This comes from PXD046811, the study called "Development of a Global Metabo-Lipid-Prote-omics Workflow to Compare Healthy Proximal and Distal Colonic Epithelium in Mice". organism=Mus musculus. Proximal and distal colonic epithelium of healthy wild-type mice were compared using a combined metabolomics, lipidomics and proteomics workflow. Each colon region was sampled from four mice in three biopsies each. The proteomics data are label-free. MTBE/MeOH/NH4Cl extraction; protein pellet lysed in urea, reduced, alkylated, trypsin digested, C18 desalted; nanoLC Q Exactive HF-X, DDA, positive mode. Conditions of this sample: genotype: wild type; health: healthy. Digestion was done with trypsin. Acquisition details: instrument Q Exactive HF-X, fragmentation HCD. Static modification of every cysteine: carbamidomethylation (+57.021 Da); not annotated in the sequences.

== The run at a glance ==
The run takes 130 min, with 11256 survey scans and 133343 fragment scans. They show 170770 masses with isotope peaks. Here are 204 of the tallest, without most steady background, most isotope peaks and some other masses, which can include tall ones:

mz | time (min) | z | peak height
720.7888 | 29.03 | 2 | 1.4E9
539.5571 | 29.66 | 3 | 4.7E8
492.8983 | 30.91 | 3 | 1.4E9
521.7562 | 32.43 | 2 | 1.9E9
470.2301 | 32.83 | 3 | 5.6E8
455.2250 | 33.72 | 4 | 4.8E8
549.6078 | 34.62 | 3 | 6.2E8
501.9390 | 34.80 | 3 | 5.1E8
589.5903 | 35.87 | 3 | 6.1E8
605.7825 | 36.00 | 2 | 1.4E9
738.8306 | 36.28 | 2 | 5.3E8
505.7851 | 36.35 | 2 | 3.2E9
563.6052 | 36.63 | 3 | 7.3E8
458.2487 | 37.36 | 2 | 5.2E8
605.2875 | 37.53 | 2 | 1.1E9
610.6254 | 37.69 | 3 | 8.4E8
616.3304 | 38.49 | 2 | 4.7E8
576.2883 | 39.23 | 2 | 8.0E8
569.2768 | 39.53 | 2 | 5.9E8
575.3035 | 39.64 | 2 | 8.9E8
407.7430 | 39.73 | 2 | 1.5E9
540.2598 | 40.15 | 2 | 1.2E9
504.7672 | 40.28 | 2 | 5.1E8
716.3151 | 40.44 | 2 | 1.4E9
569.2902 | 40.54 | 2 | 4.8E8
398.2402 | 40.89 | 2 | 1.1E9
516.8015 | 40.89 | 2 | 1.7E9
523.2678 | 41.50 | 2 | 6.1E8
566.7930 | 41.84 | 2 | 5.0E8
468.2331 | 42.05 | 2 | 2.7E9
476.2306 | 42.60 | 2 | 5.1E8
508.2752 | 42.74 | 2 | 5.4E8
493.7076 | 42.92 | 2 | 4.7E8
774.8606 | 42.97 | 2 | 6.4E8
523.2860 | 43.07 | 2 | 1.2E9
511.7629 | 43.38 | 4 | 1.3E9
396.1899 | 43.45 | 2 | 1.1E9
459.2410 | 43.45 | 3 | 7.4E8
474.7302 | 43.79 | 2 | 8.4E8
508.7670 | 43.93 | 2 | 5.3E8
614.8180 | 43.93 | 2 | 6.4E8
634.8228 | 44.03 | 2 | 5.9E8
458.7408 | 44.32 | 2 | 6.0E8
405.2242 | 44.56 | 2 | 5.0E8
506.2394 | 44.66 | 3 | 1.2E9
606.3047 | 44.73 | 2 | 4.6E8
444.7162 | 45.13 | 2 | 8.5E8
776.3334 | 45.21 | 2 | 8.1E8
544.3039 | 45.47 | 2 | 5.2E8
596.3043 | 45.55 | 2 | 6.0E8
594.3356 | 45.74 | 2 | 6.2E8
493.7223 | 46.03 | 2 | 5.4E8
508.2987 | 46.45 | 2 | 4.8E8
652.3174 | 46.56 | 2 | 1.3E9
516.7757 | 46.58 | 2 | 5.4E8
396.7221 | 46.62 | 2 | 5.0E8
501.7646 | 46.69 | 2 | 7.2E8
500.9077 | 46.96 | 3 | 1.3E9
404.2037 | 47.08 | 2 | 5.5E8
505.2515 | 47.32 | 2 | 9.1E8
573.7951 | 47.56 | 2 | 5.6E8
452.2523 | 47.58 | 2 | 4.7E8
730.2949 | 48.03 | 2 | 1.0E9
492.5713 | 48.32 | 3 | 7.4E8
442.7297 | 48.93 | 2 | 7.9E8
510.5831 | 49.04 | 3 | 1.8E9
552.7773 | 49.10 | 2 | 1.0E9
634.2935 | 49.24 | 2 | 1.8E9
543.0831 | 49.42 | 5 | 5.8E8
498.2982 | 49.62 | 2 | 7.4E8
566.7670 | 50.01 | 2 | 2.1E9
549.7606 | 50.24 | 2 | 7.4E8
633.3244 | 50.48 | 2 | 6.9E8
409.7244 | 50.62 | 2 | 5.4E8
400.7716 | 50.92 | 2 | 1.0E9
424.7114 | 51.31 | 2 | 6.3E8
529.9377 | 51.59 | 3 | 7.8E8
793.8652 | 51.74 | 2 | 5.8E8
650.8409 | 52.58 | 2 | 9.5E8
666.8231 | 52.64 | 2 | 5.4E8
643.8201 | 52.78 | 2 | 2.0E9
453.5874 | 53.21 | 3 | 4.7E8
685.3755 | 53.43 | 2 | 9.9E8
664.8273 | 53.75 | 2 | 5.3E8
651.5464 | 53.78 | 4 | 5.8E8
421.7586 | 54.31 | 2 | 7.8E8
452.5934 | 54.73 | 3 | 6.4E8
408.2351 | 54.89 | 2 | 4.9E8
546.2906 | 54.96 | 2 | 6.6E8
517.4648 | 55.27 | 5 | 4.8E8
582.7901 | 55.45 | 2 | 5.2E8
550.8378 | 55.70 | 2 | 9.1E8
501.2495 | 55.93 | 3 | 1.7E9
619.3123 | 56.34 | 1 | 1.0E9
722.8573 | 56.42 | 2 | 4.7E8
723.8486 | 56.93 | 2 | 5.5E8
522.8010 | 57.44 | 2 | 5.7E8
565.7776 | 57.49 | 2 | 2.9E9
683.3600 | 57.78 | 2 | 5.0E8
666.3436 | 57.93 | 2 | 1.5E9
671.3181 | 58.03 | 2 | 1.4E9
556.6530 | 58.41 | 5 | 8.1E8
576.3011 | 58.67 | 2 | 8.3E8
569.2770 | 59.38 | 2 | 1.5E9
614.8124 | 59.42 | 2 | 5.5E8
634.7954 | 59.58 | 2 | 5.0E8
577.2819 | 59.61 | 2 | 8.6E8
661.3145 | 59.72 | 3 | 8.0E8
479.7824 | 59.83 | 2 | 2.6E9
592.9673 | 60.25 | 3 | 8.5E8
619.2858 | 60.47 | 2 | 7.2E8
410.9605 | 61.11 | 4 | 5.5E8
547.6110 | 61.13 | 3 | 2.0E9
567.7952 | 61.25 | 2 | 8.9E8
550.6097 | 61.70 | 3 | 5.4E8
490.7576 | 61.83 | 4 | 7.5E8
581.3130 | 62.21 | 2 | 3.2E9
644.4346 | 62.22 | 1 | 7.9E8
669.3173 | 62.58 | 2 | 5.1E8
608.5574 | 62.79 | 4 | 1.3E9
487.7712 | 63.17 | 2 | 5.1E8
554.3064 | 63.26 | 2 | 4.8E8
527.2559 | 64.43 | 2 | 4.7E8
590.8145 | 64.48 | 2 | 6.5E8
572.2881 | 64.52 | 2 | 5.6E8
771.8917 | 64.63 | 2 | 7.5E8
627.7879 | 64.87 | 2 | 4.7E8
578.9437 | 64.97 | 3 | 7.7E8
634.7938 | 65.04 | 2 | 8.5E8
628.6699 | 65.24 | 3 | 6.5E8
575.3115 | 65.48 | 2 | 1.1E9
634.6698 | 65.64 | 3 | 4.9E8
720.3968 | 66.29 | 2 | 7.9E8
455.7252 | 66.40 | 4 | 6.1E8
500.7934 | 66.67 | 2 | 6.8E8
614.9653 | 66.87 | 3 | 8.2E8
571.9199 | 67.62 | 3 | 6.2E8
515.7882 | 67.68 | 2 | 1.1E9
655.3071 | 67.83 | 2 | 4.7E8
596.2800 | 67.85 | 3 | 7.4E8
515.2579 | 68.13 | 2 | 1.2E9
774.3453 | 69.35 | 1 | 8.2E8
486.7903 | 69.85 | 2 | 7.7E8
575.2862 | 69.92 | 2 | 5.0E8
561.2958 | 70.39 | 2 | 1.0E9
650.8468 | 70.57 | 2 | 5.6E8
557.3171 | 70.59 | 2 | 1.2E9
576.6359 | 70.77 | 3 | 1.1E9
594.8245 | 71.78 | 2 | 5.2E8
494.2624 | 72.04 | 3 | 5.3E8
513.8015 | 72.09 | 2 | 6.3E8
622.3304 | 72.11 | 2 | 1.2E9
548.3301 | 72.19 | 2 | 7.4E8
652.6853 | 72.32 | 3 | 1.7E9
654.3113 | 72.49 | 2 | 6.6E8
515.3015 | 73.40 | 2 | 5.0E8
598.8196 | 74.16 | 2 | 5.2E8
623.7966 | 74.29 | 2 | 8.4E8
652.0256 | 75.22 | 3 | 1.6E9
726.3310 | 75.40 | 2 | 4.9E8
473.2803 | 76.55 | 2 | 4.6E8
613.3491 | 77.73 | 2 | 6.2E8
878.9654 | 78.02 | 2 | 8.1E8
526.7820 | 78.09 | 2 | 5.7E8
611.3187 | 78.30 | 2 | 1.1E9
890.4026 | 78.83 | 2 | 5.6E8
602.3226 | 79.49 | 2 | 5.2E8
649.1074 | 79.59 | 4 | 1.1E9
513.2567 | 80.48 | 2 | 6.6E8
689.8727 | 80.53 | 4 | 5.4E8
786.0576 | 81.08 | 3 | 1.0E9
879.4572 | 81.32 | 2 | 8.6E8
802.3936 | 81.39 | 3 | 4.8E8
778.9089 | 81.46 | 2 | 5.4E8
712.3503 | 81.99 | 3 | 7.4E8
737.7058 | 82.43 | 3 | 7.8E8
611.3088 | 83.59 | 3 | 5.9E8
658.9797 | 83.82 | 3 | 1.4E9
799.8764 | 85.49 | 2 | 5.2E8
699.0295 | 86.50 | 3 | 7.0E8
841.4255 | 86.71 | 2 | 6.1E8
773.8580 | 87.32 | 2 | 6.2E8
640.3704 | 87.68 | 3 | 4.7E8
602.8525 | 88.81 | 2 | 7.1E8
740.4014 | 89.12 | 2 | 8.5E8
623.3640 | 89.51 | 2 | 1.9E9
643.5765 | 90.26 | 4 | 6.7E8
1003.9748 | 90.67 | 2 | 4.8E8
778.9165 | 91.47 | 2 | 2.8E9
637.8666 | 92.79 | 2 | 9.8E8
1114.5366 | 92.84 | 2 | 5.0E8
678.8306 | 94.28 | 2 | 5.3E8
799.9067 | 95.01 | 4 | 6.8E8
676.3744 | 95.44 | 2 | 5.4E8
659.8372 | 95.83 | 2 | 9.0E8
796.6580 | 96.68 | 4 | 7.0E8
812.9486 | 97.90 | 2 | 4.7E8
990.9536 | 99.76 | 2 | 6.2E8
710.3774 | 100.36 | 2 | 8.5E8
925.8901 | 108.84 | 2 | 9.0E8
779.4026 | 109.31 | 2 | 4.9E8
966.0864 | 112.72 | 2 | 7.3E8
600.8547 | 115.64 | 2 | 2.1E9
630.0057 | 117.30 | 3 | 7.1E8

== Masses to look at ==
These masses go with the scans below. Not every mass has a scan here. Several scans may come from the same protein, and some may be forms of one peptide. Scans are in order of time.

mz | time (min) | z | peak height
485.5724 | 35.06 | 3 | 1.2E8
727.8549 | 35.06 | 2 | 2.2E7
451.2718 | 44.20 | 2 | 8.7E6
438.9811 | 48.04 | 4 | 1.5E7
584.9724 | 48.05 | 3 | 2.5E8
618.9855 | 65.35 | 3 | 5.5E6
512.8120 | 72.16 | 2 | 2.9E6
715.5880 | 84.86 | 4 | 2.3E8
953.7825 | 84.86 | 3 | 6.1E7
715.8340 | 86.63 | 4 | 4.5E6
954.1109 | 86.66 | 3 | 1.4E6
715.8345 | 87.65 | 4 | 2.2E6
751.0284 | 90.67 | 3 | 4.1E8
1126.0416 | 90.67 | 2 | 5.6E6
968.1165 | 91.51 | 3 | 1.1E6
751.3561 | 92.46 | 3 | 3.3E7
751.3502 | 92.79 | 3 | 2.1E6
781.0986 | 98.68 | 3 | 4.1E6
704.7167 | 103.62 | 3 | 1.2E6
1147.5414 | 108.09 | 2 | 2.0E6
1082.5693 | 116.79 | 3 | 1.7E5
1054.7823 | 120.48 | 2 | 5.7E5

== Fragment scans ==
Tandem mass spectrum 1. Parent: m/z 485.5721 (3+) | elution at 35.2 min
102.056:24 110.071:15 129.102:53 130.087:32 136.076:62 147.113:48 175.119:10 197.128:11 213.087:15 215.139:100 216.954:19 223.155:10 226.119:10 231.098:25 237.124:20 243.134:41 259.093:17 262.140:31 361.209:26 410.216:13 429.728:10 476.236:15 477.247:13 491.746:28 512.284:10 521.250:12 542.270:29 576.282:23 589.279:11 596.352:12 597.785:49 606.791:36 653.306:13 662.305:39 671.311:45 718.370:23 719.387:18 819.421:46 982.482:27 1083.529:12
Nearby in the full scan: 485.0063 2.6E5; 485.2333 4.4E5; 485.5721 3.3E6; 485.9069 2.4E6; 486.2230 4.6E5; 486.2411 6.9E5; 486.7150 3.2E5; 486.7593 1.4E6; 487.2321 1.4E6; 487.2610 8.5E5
Fragment ions:
215.139  a2
136.076  imm. Y
129.102  y1-H2O
597.785  y10-H2O(2+)
147.113  y1
819.421  y7
671.311  y11(2+)
243.134  b2
662.305  y11-H2O(2+)
606.791  y10(2+)
130.087  y1-NH3
262.140  y2
542.270  y9(2+)
491.746  y8(2+)
982.482  y8
361.209  y3
231.098  internal-ET
102.056  imm. E
718.370  y6
259.093  internal-EE
213.087  internal-ET-H2O
476.236  y4
410.216  y7(2+)
1083.529  y9
Suggested sequence: LEETYTNKDVDK
How sure: firm
Other candidates: nothing close
Source protein: Hydroxymethylglutaryl-CoA synthase, mitochondrial (Hmgcs2, P54869)

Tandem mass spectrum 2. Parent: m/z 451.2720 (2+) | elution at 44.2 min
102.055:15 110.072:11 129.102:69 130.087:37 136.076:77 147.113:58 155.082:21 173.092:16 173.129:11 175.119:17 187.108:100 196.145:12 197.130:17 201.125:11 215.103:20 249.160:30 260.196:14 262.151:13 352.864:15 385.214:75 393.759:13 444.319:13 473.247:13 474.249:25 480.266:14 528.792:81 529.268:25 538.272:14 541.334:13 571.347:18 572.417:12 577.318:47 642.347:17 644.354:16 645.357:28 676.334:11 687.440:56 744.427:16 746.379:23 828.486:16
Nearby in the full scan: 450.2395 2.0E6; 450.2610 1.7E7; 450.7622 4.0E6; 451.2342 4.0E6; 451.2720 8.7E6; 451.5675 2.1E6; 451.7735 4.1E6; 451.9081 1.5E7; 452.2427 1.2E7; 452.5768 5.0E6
Fragment ions:
187.108  a2
129.102  y1-H2O
147.113  y1
687.440  y6
130.087  y1-NH3
529.268  b5
215.103  b2
642.347  b6
260.196  y2
393.759  y7(2+)
444.319  y4
572.417  y5
Suggested sequence: DVDKALLK
How sure: firm
Other candidates: nothing close
Source protein: Hydroxymethylglutaryl-CoA synthase, mitochondrial (Hmgcs2, P54869)

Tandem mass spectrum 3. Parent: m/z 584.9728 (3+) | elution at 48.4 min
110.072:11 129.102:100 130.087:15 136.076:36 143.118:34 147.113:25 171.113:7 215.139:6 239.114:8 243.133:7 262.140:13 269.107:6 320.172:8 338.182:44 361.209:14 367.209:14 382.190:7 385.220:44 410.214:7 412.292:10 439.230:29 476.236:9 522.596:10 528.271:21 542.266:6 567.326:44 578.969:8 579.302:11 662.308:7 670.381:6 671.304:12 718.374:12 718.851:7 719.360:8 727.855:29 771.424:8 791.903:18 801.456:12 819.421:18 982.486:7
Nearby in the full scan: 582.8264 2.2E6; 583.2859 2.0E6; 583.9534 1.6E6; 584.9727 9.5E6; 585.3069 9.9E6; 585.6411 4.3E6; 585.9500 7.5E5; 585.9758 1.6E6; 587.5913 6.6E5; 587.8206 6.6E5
Compared with scan 1, this peptide measures about 298.20 Da heavier. Shared peaks include scan 1's y2, y3, y4, y6, y7, y7(2+), y8 and y9(2+).
Fragment ions:
129.102  y1-H2O
136.076  imm. Y
143.118  a2
727.855  y12(2+)
147.113  y1
528.271  y13(3+)
819.421  y7
791.903  y13(2+)
130.087  y1-NH3
361.209  y3
262.140  y2
718.374  y6
579.302  parent-NH3(3+)
412.292  b4
476.236  y4
771.424  b7
578.969  parent-H2O(3+)
718.851  y12-H2O(2+)
982.486  y8
410.214  y7(2+)
243.133  internal-LE
662.308  y11-H2O(2+)
171.113  b2
542.266  y9(2+)
670.381  b6
215.139  internal-LE-CO
Suggested sequence: GLKLEETYTNKDVDK
How sure: firm
Other candidates: nothing close
Source protein: Hydroxymethylglutaryl-CoA synthase, mitochondrial (Hmgcs2, P54869)

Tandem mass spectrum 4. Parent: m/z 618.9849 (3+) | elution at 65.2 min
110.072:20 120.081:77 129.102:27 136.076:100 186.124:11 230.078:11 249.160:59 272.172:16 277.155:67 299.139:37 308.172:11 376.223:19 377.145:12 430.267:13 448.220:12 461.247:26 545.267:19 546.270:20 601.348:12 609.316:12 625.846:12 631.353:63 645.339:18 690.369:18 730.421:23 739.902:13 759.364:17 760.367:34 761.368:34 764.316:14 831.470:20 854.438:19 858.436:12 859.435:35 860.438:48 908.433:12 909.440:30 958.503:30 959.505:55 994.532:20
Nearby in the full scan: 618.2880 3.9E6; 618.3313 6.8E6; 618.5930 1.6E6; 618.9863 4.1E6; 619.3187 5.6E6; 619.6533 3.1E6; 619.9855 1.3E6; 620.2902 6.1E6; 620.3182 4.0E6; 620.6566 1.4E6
Fragment ions:
136.076  imm. Y
120.081  imm. F
631.353  y6
461.247  y4
730.421  y7
994.532  y9
831.470  y8
854.438  y16(2+)
690.369  y13(2+)
739.902  y14(2+)
625.846  y12(2+)
377.145  b3
Suggested sequence: FN[+0.9840]NVEAGKYTVGLGQTR
How sure: fair
Other candidates: FNN[+0.9840]VEAGKYTVGLGQTR, speculative
Too few site-determining ions to place the modification firmly.
Source protein: Hydroxymethylglutaryl-CoA synthase, mitochondrial (Hmgcs2, P54869)

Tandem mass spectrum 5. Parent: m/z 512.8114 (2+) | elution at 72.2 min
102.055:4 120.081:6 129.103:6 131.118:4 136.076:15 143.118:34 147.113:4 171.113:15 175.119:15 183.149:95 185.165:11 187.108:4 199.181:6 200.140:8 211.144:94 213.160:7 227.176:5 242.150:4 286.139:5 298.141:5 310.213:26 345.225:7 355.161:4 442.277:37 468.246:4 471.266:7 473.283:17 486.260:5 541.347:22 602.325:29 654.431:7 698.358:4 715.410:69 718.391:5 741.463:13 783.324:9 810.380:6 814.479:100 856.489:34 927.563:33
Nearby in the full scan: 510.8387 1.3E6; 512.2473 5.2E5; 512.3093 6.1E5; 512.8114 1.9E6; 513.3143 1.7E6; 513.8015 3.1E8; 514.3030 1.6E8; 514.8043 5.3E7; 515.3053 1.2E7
Fragment ions:
814.479  y7
183.149  a2
211.144  b2
715.410  y6
143.118  internal-GL-CO
927.563  y8
602.325  y5
310.213  b3
473.283  y4
175.119  y1
171.113  internal-GL
185.165  internal-LV-CO
345.225  y3
213.160  internal-LV
102.055  imm. E
Suggested sequence: PLVLEQGLR
How sure: firm
Other candidates: nothing close
Source protein: Hydroxymethylglutaryl-CoA synthase, mitochondrial (Hmgcs2, P54869)

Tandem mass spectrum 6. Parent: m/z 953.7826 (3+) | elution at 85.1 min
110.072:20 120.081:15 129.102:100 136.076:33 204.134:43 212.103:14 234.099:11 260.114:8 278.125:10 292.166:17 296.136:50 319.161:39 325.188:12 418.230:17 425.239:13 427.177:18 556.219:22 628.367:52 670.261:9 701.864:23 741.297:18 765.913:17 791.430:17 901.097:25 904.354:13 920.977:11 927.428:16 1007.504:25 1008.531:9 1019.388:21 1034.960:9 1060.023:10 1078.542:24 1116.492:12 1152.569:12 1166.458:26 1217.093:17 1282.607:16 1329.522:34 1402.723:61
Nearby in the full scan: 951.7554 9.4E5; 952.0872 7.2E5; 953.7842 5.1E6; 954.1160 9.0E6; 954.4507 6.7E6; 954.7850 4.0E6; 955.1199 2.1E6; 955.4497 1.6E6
Fragment ions:
129.102  y1-H2O
1402.723  y13
628.367  y6
296.136  b3
204.134  y2
319.161  y3
1329.522  b11
136.076  imm. Y
1166.458  b10
901.097  y23(3+)
1007.504  y9
1078.542  y10
701.864  y13(2+)
556.219  b5
1019.388  b9
110.072  imm. H
741.297  b7
427.177  b4
418.230  y4
1217.093  y21(2+)
292.166  internal-YK
791.430  y7
765.913  y14(2+)
1282.607  y22(2+)
120.081  imm. F
212.103  internal-PN
904.354  b8
425.239  internal-PLVD
1116.492  b19(2+)
325.188  internal-PNL
1152.569  y20(2+)
920.977  y16(2+)
278.125  b3-H2O
1060.023  y18(2+)
670.261  b6
1034.960  b18(2+)
Suggested sequence: GTHMENAYDFYKPNLASEYPLVDGK
How sure: firm
Other candidates: nothing close
Source protein: Hydroxymethylglutaryl-CoA synthase, mitochondrial (Hmgcs2, P54869)

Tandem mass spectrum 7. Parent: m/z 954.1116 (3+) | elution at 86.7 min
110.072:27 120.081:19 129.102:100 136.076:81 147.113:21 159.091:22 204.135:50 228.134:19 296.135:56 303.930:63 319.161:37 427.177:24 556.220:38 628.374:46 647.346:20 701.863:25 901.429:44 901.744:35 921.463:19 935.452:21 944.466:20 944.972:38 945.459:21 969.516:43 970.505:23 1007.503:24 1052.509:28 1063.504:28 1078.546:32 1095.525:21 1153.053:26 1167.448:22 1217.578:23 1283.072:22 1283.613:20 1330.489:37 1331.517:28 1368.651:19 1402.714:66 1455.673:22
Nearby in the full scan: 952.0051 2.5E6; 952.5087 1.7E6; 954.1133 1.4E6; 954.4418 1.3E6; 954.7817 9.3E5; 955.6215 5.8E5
Compared with scan 6, the neutral mass is about 0.99 Da heavier. The peaks in common include that scan's b5, y2, y3, y6, y9, y10, y13 and y13(2+). Shifted by that mass, divided by the ion's charge: scan 6's b10 to 1167.448, b11 to 1330.489, y20(2+) to 1153.053, y21(2+) to 1217.578.
Fragment ions:
129.102  y1-H2O
136.076  imm. Y
1402.714  y13
296.135  b3
204.135  y2
628.374  y6
556.220  b5
319.161  y3
1330.489  b11
1078.546  y10
110.072  imm. H
1153.053  y20(2+)
701.863  y13(2+)
1007.503  y9
427.177  b4
1217.578  y21(2+)
1167.448  b10
1095.525  y19(2+)
147.113  y1
228.134  internal-NL
120.081  imm. F
Suggested sequence: GTHMEN[+0.9840]AYDFYKPNLASEYPLVDGK
How sure: good
Other candidates: nothing close
Source protein: Hydroxymethylglutaryl-CoA synthase, mitochondrial (Hmgcs2, P54869)

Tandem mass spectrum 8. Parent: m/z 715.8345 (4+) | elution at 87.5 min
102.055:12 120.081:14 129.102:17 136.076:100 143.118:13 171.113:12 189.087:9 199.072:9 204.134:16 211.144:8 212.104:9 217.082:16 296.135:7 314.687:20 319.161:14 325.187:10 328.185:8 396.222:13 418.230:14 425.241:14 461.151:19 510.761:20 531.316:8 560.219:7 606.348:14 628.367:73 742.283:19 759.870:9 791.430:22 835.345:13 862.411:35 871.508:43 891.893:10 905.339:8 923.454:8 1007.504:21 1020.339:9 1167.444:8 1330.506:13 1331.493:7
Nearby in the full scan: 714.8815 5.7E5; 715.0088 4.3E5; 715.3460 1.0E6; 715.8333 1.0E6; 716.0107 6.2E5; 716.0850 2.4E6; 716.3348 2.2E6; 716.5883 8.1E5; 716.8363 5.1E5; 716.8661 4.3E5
Same neutral mass as scan 7, at another charge. The peaks in common include scan 7's b3, b10, b11, y2, y3, y6 and y9.
Fragment ions:
136.076  imm. Y
628.367  y6
791.430  y7
1007.504  y9
314.687  y6(2+)
742.283  b7
129.102  y1-H2O
217.082  internal-SE
204.134  y2
418.230  y4
120.081  imm. F
425.241  internal-PLVD
319.161  y3
1330.506  b11
396.222  y7(2+)
835.345  b14(2+)
102.055  imm. E
891.893  b15(2+)
325.187  internal-PNL
199.072  internal-SE-H2O
189.087  internal-SE-CO
212.104  internal-PN
1167.444  b10
905.339  b8
328.185  internal-LVD
531.316  y5
211.144  internal-PL
296.135  b3
Suggested sequence: GTHMEN[+0.9840]AYDFYKPNLASEYPLVDGK
How sure: good
Other candidates: nothing close
Source protein: Hydroxymethylglutaryl-CoA synthase, mitochondrial (Hmgcs2, P54869)

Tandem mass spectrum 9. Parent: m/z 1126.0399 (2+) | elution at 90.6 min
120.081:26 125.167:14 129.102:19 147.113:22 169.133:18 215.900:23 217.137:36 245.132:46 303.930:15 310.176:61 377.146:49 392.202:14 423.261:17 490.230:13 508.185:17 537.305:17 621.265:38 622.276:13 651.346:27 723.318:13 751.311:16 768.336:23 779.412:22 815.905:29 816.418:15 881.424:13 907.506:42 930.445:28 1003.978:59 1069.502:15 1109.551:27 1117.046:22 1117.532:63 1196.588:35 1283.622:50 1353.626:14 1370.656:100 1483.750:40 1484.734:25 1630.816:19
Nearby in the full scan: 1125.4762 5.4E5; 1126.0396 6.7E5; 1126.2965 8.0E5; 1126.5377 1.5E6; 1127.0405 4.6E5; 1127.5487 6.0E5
Fragment ions:
1370.656  y12
1117.532  parent-NH3(2+)
310.176  y2
1003.978  y17(2+)
1283.622  y11
377.146  internal-FND
245.132  b2
907.506  y7
1483.750  y13
621.265  b5
217.137  a2
1196.588  y10
815.905  y14(2+)
930.445  y16(2+)
1109.551  y9
651.346  y5
120.081  imm. F
768.336  b6
779.412  y6
1117.046  parent-H2O(2+)
147.113  y1
129.102  y1-H2O
1630.816  y14
423.261  y3
537.305  y4
508.185  internal-MFND
751.311  b6-NH3
1069.502  y18(2+)
1353.626  y12-NH3
392.202  b3
490.230  internal-NDFL
881.424  b7
Suggested sequence: LMFNDFLSSSSDKQNNLYK
How sure: firm
Other candidates: nothing close
Source protein: Hydroxymethylglutaryl-CoA synthase, mitochondrial (Hmgcs2, P54869)

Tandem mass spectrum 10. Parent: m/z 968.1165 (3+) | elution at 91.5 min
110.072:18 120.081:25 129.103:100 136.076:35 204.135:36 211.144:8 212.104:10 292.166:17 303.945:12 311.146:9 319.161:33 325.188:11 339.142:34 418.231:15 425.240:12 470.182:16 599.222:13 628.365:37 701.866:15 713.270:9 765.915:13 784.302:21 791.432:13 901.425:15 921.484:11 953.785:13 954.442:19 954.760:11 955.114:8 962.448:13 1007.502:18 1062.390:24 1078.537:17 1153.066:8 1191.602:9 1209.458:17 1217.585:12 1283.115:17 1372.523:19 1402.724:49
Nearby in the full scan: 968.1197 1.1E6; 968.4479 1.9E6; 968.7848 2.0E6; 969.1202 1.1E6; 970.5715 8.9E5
Against scan 6, the neutral mass is about 43.00 Da heavier. Shared peaks include that scan's y4, y6, y7, y9, y10, y13, y13(2+) and y14(2+). Moved by the same mass: that scan's b3 to 339.142, b4 to 470.182, b5 to 599.222, b6 to 713.270, b7 to 784.302.
Fragment ions:
129.103  y1-H2O
1402.724  y13
628.365  y6
204.135  y2
136.076  imm. Y
339.142  b3
319.161  y3
120.081  imm. F
1062.390  b9
784.302  b7
1372.523  b11
110.072  imm. H
1007.502  y9
1209.458  b10
1078.537  y10
292.166  internal-YK
470.182  b4
701.866  y13(2+)
418.231  y4
599.222  b5
962.448  parent-NH3(3+)
765.915  y14(2+)
791.432  y7
425.240  internal-PLVD
325.188  internal-PNL
212.104  internal-PN
713.270  b6
311.146  a3
211.144  internal-PL
Suggested sequence: [+43.0058]-GTHMENAYDFYKPNLASEYPLVDGK
How sure: fair
Other candidates: nothing close
Source protein: Hydroxymethylglutaryl-CoA synthase, mitochondrial (Hmgcs2, P54869), if the peptide is right

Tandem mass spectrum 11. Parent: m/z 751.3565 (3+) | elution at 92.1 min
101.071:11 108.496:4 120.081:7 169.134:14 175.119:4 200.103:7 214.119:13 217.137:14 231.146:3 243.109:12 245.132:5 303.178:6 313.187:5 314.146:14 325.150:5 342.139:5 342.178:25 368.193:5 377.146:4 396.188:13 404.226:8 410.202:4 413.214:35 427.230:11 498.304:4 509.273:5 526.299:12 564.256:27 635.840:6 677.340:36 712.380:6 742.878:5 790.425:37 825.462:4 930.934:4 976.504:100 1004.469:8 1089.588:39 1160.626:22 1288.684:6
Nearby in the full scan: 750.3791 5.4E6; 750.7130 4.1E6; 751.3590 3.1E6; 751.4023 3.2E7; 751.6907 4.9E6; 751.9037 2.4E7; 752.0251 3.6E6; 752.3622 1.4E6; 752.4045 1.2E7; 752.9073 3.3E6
Fragment ions:
217.137  a2
101.071  imm. Q
1004.469  y17(2+)
120.081  imm. F
245.132  b2
742.878  y13(2+)
930.934  y16(2+)
Suggested sequence: LMFNDFLSSSSDKQN[+0.9840]NLYK
How sure: speculative
Other candidates: LMFNDFLSSSSDKQNN[+0.9840]LYK, speculative; LMFN[+0.9840]DFLSSSSDKQNNLYK, speculative
Too few site-determining ions to place the modification firmly.
Source protein: Hydroxymethylglutaryl-CoA synthase, mitochondrial (Hmgcs2, P54869), if the peptide is right

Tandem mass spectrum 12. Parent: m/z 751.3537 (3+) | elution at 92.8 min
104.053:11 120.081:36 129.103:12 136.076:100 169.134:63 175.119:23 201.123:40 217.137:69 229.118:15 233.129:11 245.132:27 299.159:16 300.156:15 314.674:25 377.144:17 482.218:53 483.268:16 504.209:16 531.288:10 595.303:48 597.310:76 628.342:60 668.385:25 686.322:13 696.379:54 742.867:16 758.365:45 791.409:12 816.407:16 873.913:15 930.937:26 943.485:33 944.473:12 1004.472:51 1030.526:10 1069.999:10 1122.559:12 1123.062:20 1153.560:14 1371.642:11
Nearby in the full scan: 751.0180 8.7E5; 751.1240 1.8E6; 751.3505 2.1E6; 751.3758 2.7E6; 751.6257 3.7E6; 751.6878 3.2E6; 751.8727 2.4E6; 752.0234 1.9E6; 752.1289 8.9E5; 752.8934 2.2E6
Fragment ions:
136.076  imm. Y
217.137  a2
1004.472  y17(2+)
120.081  imm. F
245.132  b2
930.937  y16(2+)
377.144  internal-FND
816.407  y14(2+)
742.867  y13(2+)
873.913  y15(2+)
686.322  y12(2+)
129.103  y1-H2O
1371.642  y12
104.053  imm. M
1069.999  y18(2+)
Suggested sequence: LMFNDFLSSSSDKQN[+0.9840]NLYK
How sure: tentative
Other candidates: LMFNDFLSSSSDKQNN[+0.9840]LYK, tentative
Too few site-determining ions to place the modification firmly.
Source protein: Hydroxymethylglutaryl-CoA synthase, mitochondrial (Hmgcs2, P54869), if the peptide is right

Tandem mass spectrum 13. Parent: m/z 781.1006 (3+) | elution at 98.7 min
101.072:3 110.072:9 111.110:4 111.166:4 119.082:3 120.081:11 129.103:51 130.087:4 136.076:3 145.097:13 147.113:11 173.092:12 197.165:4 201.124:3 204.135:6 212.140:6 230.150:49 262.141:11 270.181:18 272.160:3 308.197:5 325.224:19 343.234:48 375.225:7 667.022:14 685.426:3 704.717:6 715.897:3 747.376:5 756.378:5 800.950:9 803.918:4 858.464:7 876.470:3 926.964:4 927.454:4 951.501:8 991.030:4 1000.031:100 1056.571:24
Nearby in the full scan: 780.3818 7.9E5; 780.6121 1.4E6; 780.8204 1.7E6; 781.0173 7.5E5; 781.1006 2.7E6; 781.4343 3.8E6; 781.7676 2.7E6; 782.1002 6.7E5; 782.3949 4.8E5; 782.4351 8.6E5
Fragment ions:
1000.031  y18(2+)
129.103  y1-H2O
230.150  b2
343.234  b3
1056.571  y19(2+)
325.224  b3-H2O
667.022  y18(3+)
147.113  y1
262.141  y2
800.950  y15(2+)
951.501  y17(2+)
375.225  y3
858.464  y16(2+)
212.140  b2-H2O
704.717  y19(3+)
130.087  y1-NH3
991.030  y18-H2O(2+)
876.470  y8
715.897  y13(2+)
Suggested sequence: TKLPWDAVGRLEVGTETIIDK
How sure: firm
Other candidates: nothing close
Source protein: Hydroxymethylglutaryl-CoA synthase, mitochondrial (Hmgcs2, P54869)

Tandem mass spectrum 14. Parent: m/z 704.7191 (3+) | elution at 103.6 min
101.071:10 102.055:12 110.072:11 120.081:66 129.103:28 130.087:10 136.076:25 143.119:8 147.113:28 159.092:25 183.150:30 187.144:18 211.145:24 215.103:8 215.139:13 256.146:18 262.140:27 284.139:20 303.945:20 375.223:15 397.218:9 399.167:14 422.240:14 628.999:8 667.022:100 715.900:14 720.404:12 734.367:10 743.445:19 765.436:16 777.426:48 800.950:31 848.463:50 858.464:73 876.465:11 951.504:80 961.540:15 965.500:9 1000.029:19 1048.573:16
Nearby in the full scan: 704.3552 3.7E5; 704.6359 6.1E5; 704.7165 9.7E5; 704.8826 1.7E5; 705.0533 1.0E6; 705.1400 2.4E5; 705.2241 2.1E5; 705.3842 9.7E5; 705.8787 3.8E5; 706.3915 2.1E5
Against scan 13, this peptide measures about 229.14 Da lighter. The peaks in common include scan 13's y3, y8, y13(2+), y15(2+), y16(2+), y17(2+), y18(2+) and y18(3+).
Fragment ions:
667.022  y18(3+)
951.504  y17(2+)
858.464  y16(2+)
800.950  y15(2+)
183.150  a2
147.113  y1
129.103  y1-H2O
262.140  y2
159.092  imm. W
211.145  b2
284.139  internal-PW
1000.029  y18(2+)
256.146  internal-PW-CO
187.144  internal-TI-CO
765.436  y14(2+)
375.223  y3
399.167  internal-PWD
715.900  y13(2+)
215.139  internal-TI
102.055  imm. E
876.465  y8
130.087  y1-NH3
Suggested sequence: LPWDAVGRLEVGTETIIDK
How sure: firm
Other candidates: nothing close
Source protein: Hydroxymethylglutaryl-CoA synthase, mitochondrial (Hmgcs2, P54869)
Probable co-eluting peptide: VDFSLAGALNAGFK, charge 2, m/z 705.38; its peaks: b2 215.103, y4 422.240, y7 720.404, y8 777.426, y9 848.463, y11 1048.573

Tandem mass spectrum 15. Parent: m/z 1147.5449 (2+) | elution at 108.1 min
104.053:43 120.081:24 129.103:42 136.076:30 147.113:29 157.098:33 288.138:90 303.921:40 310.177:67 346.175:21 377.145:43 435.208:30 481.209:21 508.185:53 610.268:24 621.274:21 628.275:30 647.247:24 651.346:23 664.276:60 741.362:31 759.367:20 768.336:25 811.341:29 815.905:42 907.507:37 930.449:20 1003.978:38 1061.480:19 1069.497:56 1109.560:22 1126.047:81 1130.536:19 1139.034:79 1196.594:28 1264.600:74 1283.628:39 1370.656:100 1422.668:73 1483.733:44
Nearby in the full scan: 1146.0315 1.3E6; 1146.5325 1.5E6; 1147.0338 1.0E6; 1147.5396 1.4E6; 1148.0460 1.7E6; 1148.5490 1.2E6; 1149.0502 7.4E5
Relative to scan 9, this peptide measures about 43.01 Da heavier. The peaks in common include scan 9's y10, y11, y12, y13, y14(2+), y16(2+), y17(2+) and y18(2+). Moved by the same mass: scan 9's b2 to 288.138, b3 to 435.208, b5 to 664.276, b6 to 811.341.
Fragment ions:
1370.656  y12
288.138  b2
1139.034  parent-NH3(2+)
310.177  y2
664.276  b5
1069.497  y18(2+)
508.185  internal-MFND
1483.733  y13
377.145  internal-FND
104.053  imm. M
815.905  y14(2+)
129.103  a1
1283.628  y11
1003.978  y17(2+)
907.507  y7
157.098  b1
136.076  imm. Y
435.208  b3
147.113  y1
811.341  b6
1196.594  y10
647.247  b5-NH3
120.081  imm. F
651.346  y5
1109.560  y9
930.449  y16(2+)
Suggested sequence: [+43.0058]-LMFNDFLSSSSDKQNNLYK
How sure: good
Other candidates: nothing close
Source protein: Hydroxymethylglutaryl-CoA synthase, mitochondrial (Hmgcs2, P54869)

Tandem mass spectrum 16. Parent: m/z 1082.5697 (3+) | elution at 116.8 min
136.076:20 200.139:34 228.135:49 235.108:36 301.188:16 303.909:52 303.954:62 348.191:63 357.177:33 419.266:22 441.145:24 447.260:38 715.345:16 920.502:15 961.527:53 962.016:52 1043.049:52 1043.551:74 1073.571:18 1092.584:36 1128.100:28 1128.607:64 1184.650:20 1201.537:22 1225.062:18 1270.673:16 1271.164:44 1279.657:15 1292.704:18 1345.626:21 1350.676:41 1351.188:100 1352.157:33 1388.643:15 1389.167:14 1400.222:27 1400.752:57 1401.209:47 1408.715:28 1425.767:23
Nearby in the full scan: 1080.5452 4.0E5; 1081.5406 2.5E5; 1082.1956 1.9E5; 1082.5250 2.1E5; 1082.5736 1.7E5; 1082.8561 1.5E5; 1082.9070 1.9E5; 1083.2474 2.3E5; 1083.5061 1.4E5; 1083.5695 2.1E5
Fragment ions:
1351.188  y28(2+) M+1
1043.551  y22(2+) M+1
1128.607  y24(2+) M+1
348.191  b3
961.527  y21(2+)
1043.049  y22(2+)
228.135  internal-GAV
1350.676  y28(2+)
447.260  b4
235.108  b2
1092.584  y23(2+)
357.177  internal-GDIA
1128.100  y24(2+)
1400.222  y29(2+)
419.266  a4
136.076  imm. Y
1184.650  y25(2+)
301.188  y3
1270.673  y27(2+)
Suggested sequence: YALVVCGDIAVYPSGNARPTGGAGAVAMLIGPK
How sure: good
Other candidates: nothing close
Source protein: Hydroxymethylglutaryl-CoA synthase, mitochondrial (Hmgcs2, P54869)

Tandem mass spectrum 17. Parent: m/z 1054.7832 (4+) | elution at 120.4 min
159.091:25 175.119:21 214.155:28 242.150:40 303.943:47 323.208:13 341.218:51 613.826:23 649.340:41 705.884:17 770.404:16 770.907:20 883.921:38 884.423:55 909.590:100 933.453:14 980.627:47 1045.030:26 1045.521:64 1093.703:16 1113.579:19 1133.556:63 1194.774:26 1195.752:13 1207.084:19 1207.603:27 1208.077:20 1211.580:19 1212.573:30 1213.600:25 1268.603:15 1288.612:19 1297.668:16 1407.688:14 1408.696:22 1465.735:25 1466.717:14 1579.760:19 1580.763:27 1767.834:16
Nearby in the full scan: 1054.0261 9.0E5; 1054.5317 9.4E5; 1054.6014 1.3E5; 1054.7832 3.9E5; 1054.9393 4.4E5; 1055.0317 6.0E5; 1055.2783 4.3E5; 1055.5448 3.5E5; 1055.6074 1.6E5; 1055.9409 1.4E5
Fragment ions:
1133.556  y20(2+)
649.340  b12(2+)
159.091  imm. W
613.826  b11(2+)
770.907  b14(2+) M+1
1288.612  y22(2+)
1207.084  y21(2+)
705.884  b13(2+)
770.404  b14(2+)
1297.668  b12
Suggested sequence: TDTWPKDVGILALEVYFPAQYVDQTDLEKFNNVEAGK as its M+2 isotope
How sure: tentative
Other candidates: nothing close
Source protein: Hydroxymethylglutaryl-CoA synthase, mitochondrial (Hmgcs2, P54869), if the peptide is right

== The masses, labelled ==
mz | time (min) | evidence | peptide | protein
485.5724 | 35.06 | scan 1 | LEETYTNKDVDK | Hmgcs2
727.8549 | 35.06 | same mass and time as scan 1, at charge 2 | LEETYTNKDVDK | Hmgcs2
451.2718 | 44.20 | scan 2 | DVDKALLK | Hmgcs2
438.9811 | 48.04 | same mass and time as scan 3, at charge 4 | GLKLEETYTNKDVDK | Hmgcs2
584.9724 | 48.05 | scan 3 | GLKLEETYTNKDVDK | Hmgcs2
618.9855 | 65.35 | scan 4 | FN[+0.9840]NVEAGKYTVGLGQTR (site uncertain) | Hmgcs2
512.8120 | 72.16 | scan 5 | PLVLEQGLR | Hmgcs2
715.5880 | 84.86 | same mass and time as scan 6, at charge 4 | GTHMENAYDFYKPNLASEYPLVDGK | Hmgcs2
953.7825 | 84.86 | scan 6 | GTHMENAYDFYKPNLASEYPLVDGK | Hmgcs2
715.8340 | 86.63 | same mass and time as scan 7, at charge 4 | GTHMEN[+0.9840]AYDFYKPNLASEYPLVDGK | Hmgcs2
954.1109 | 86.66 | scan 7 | GTHMEN[+0.9840]AYDFYKPNLASEYPLVDGK | Hmgcs2
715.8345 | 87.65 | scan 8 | GTHMEN[+0.9840]AYDFYKPNLASEYPLVDGK | Hmgcs2
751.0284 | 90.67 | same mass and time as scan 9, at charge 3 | LMFNDFLSSSSDKQNNLYK | Hmgcs2
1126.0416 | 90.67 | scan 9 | LMFNDFLSSSSDKQNNLYK | Hmgcs2
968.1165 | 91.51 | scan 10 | [+43.0058]-GTHMENAYDFYKPNLASEYPLVDGK (uncertain) | Hmgcs2, if the peptide is right
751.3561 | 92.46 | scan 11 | LMFNDFLSSSSDKQN[+0.9840]NLYK (only a guess) | Hmgcs2, if the peptide is right
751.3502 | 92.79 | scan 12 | LMFNDFLSSSSDKQN[+0.9840]NLYK (only a guess) | Hmgcs2, if the peptide is right
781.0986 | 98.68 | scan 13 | TKLPWDAVGRLEVGTETIIDK | Hmgcs2
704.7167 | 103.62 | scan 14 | LPWDAVGRLEVGTETIIDK | Hmgcs2
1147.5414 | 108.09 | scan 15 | [+43.0058]-LMFNDFLSSSSDKQNNLYK | Hmgcs2
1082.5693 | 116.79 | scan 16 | YALVVCGDIAVYPSGNARPTGGAGAVAMLIGPK | Hmgcs2
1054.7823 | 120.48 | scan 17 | TDTWPKDVGILALEVYFPAQYVDQTDLEKFNNVEAGK as its M+2 isotope (uncertain) | Hmgcs2, if the peptide is right

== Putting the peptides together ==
- Scans 1, 2, 3, 4, 5, 6, 7, 8, 9, 13, 14, 15 and 16: 10 peptides of Hydroxymethylglutaryl-CoA synthase, mitochondrial (Hmgcs2, P54869). These scans cover residues 76-92, 117-137, 189-221, 223-256, 315-333 and 340-358 of its 508 residues. Scans 10, 11, 12 and 17 may belong here too.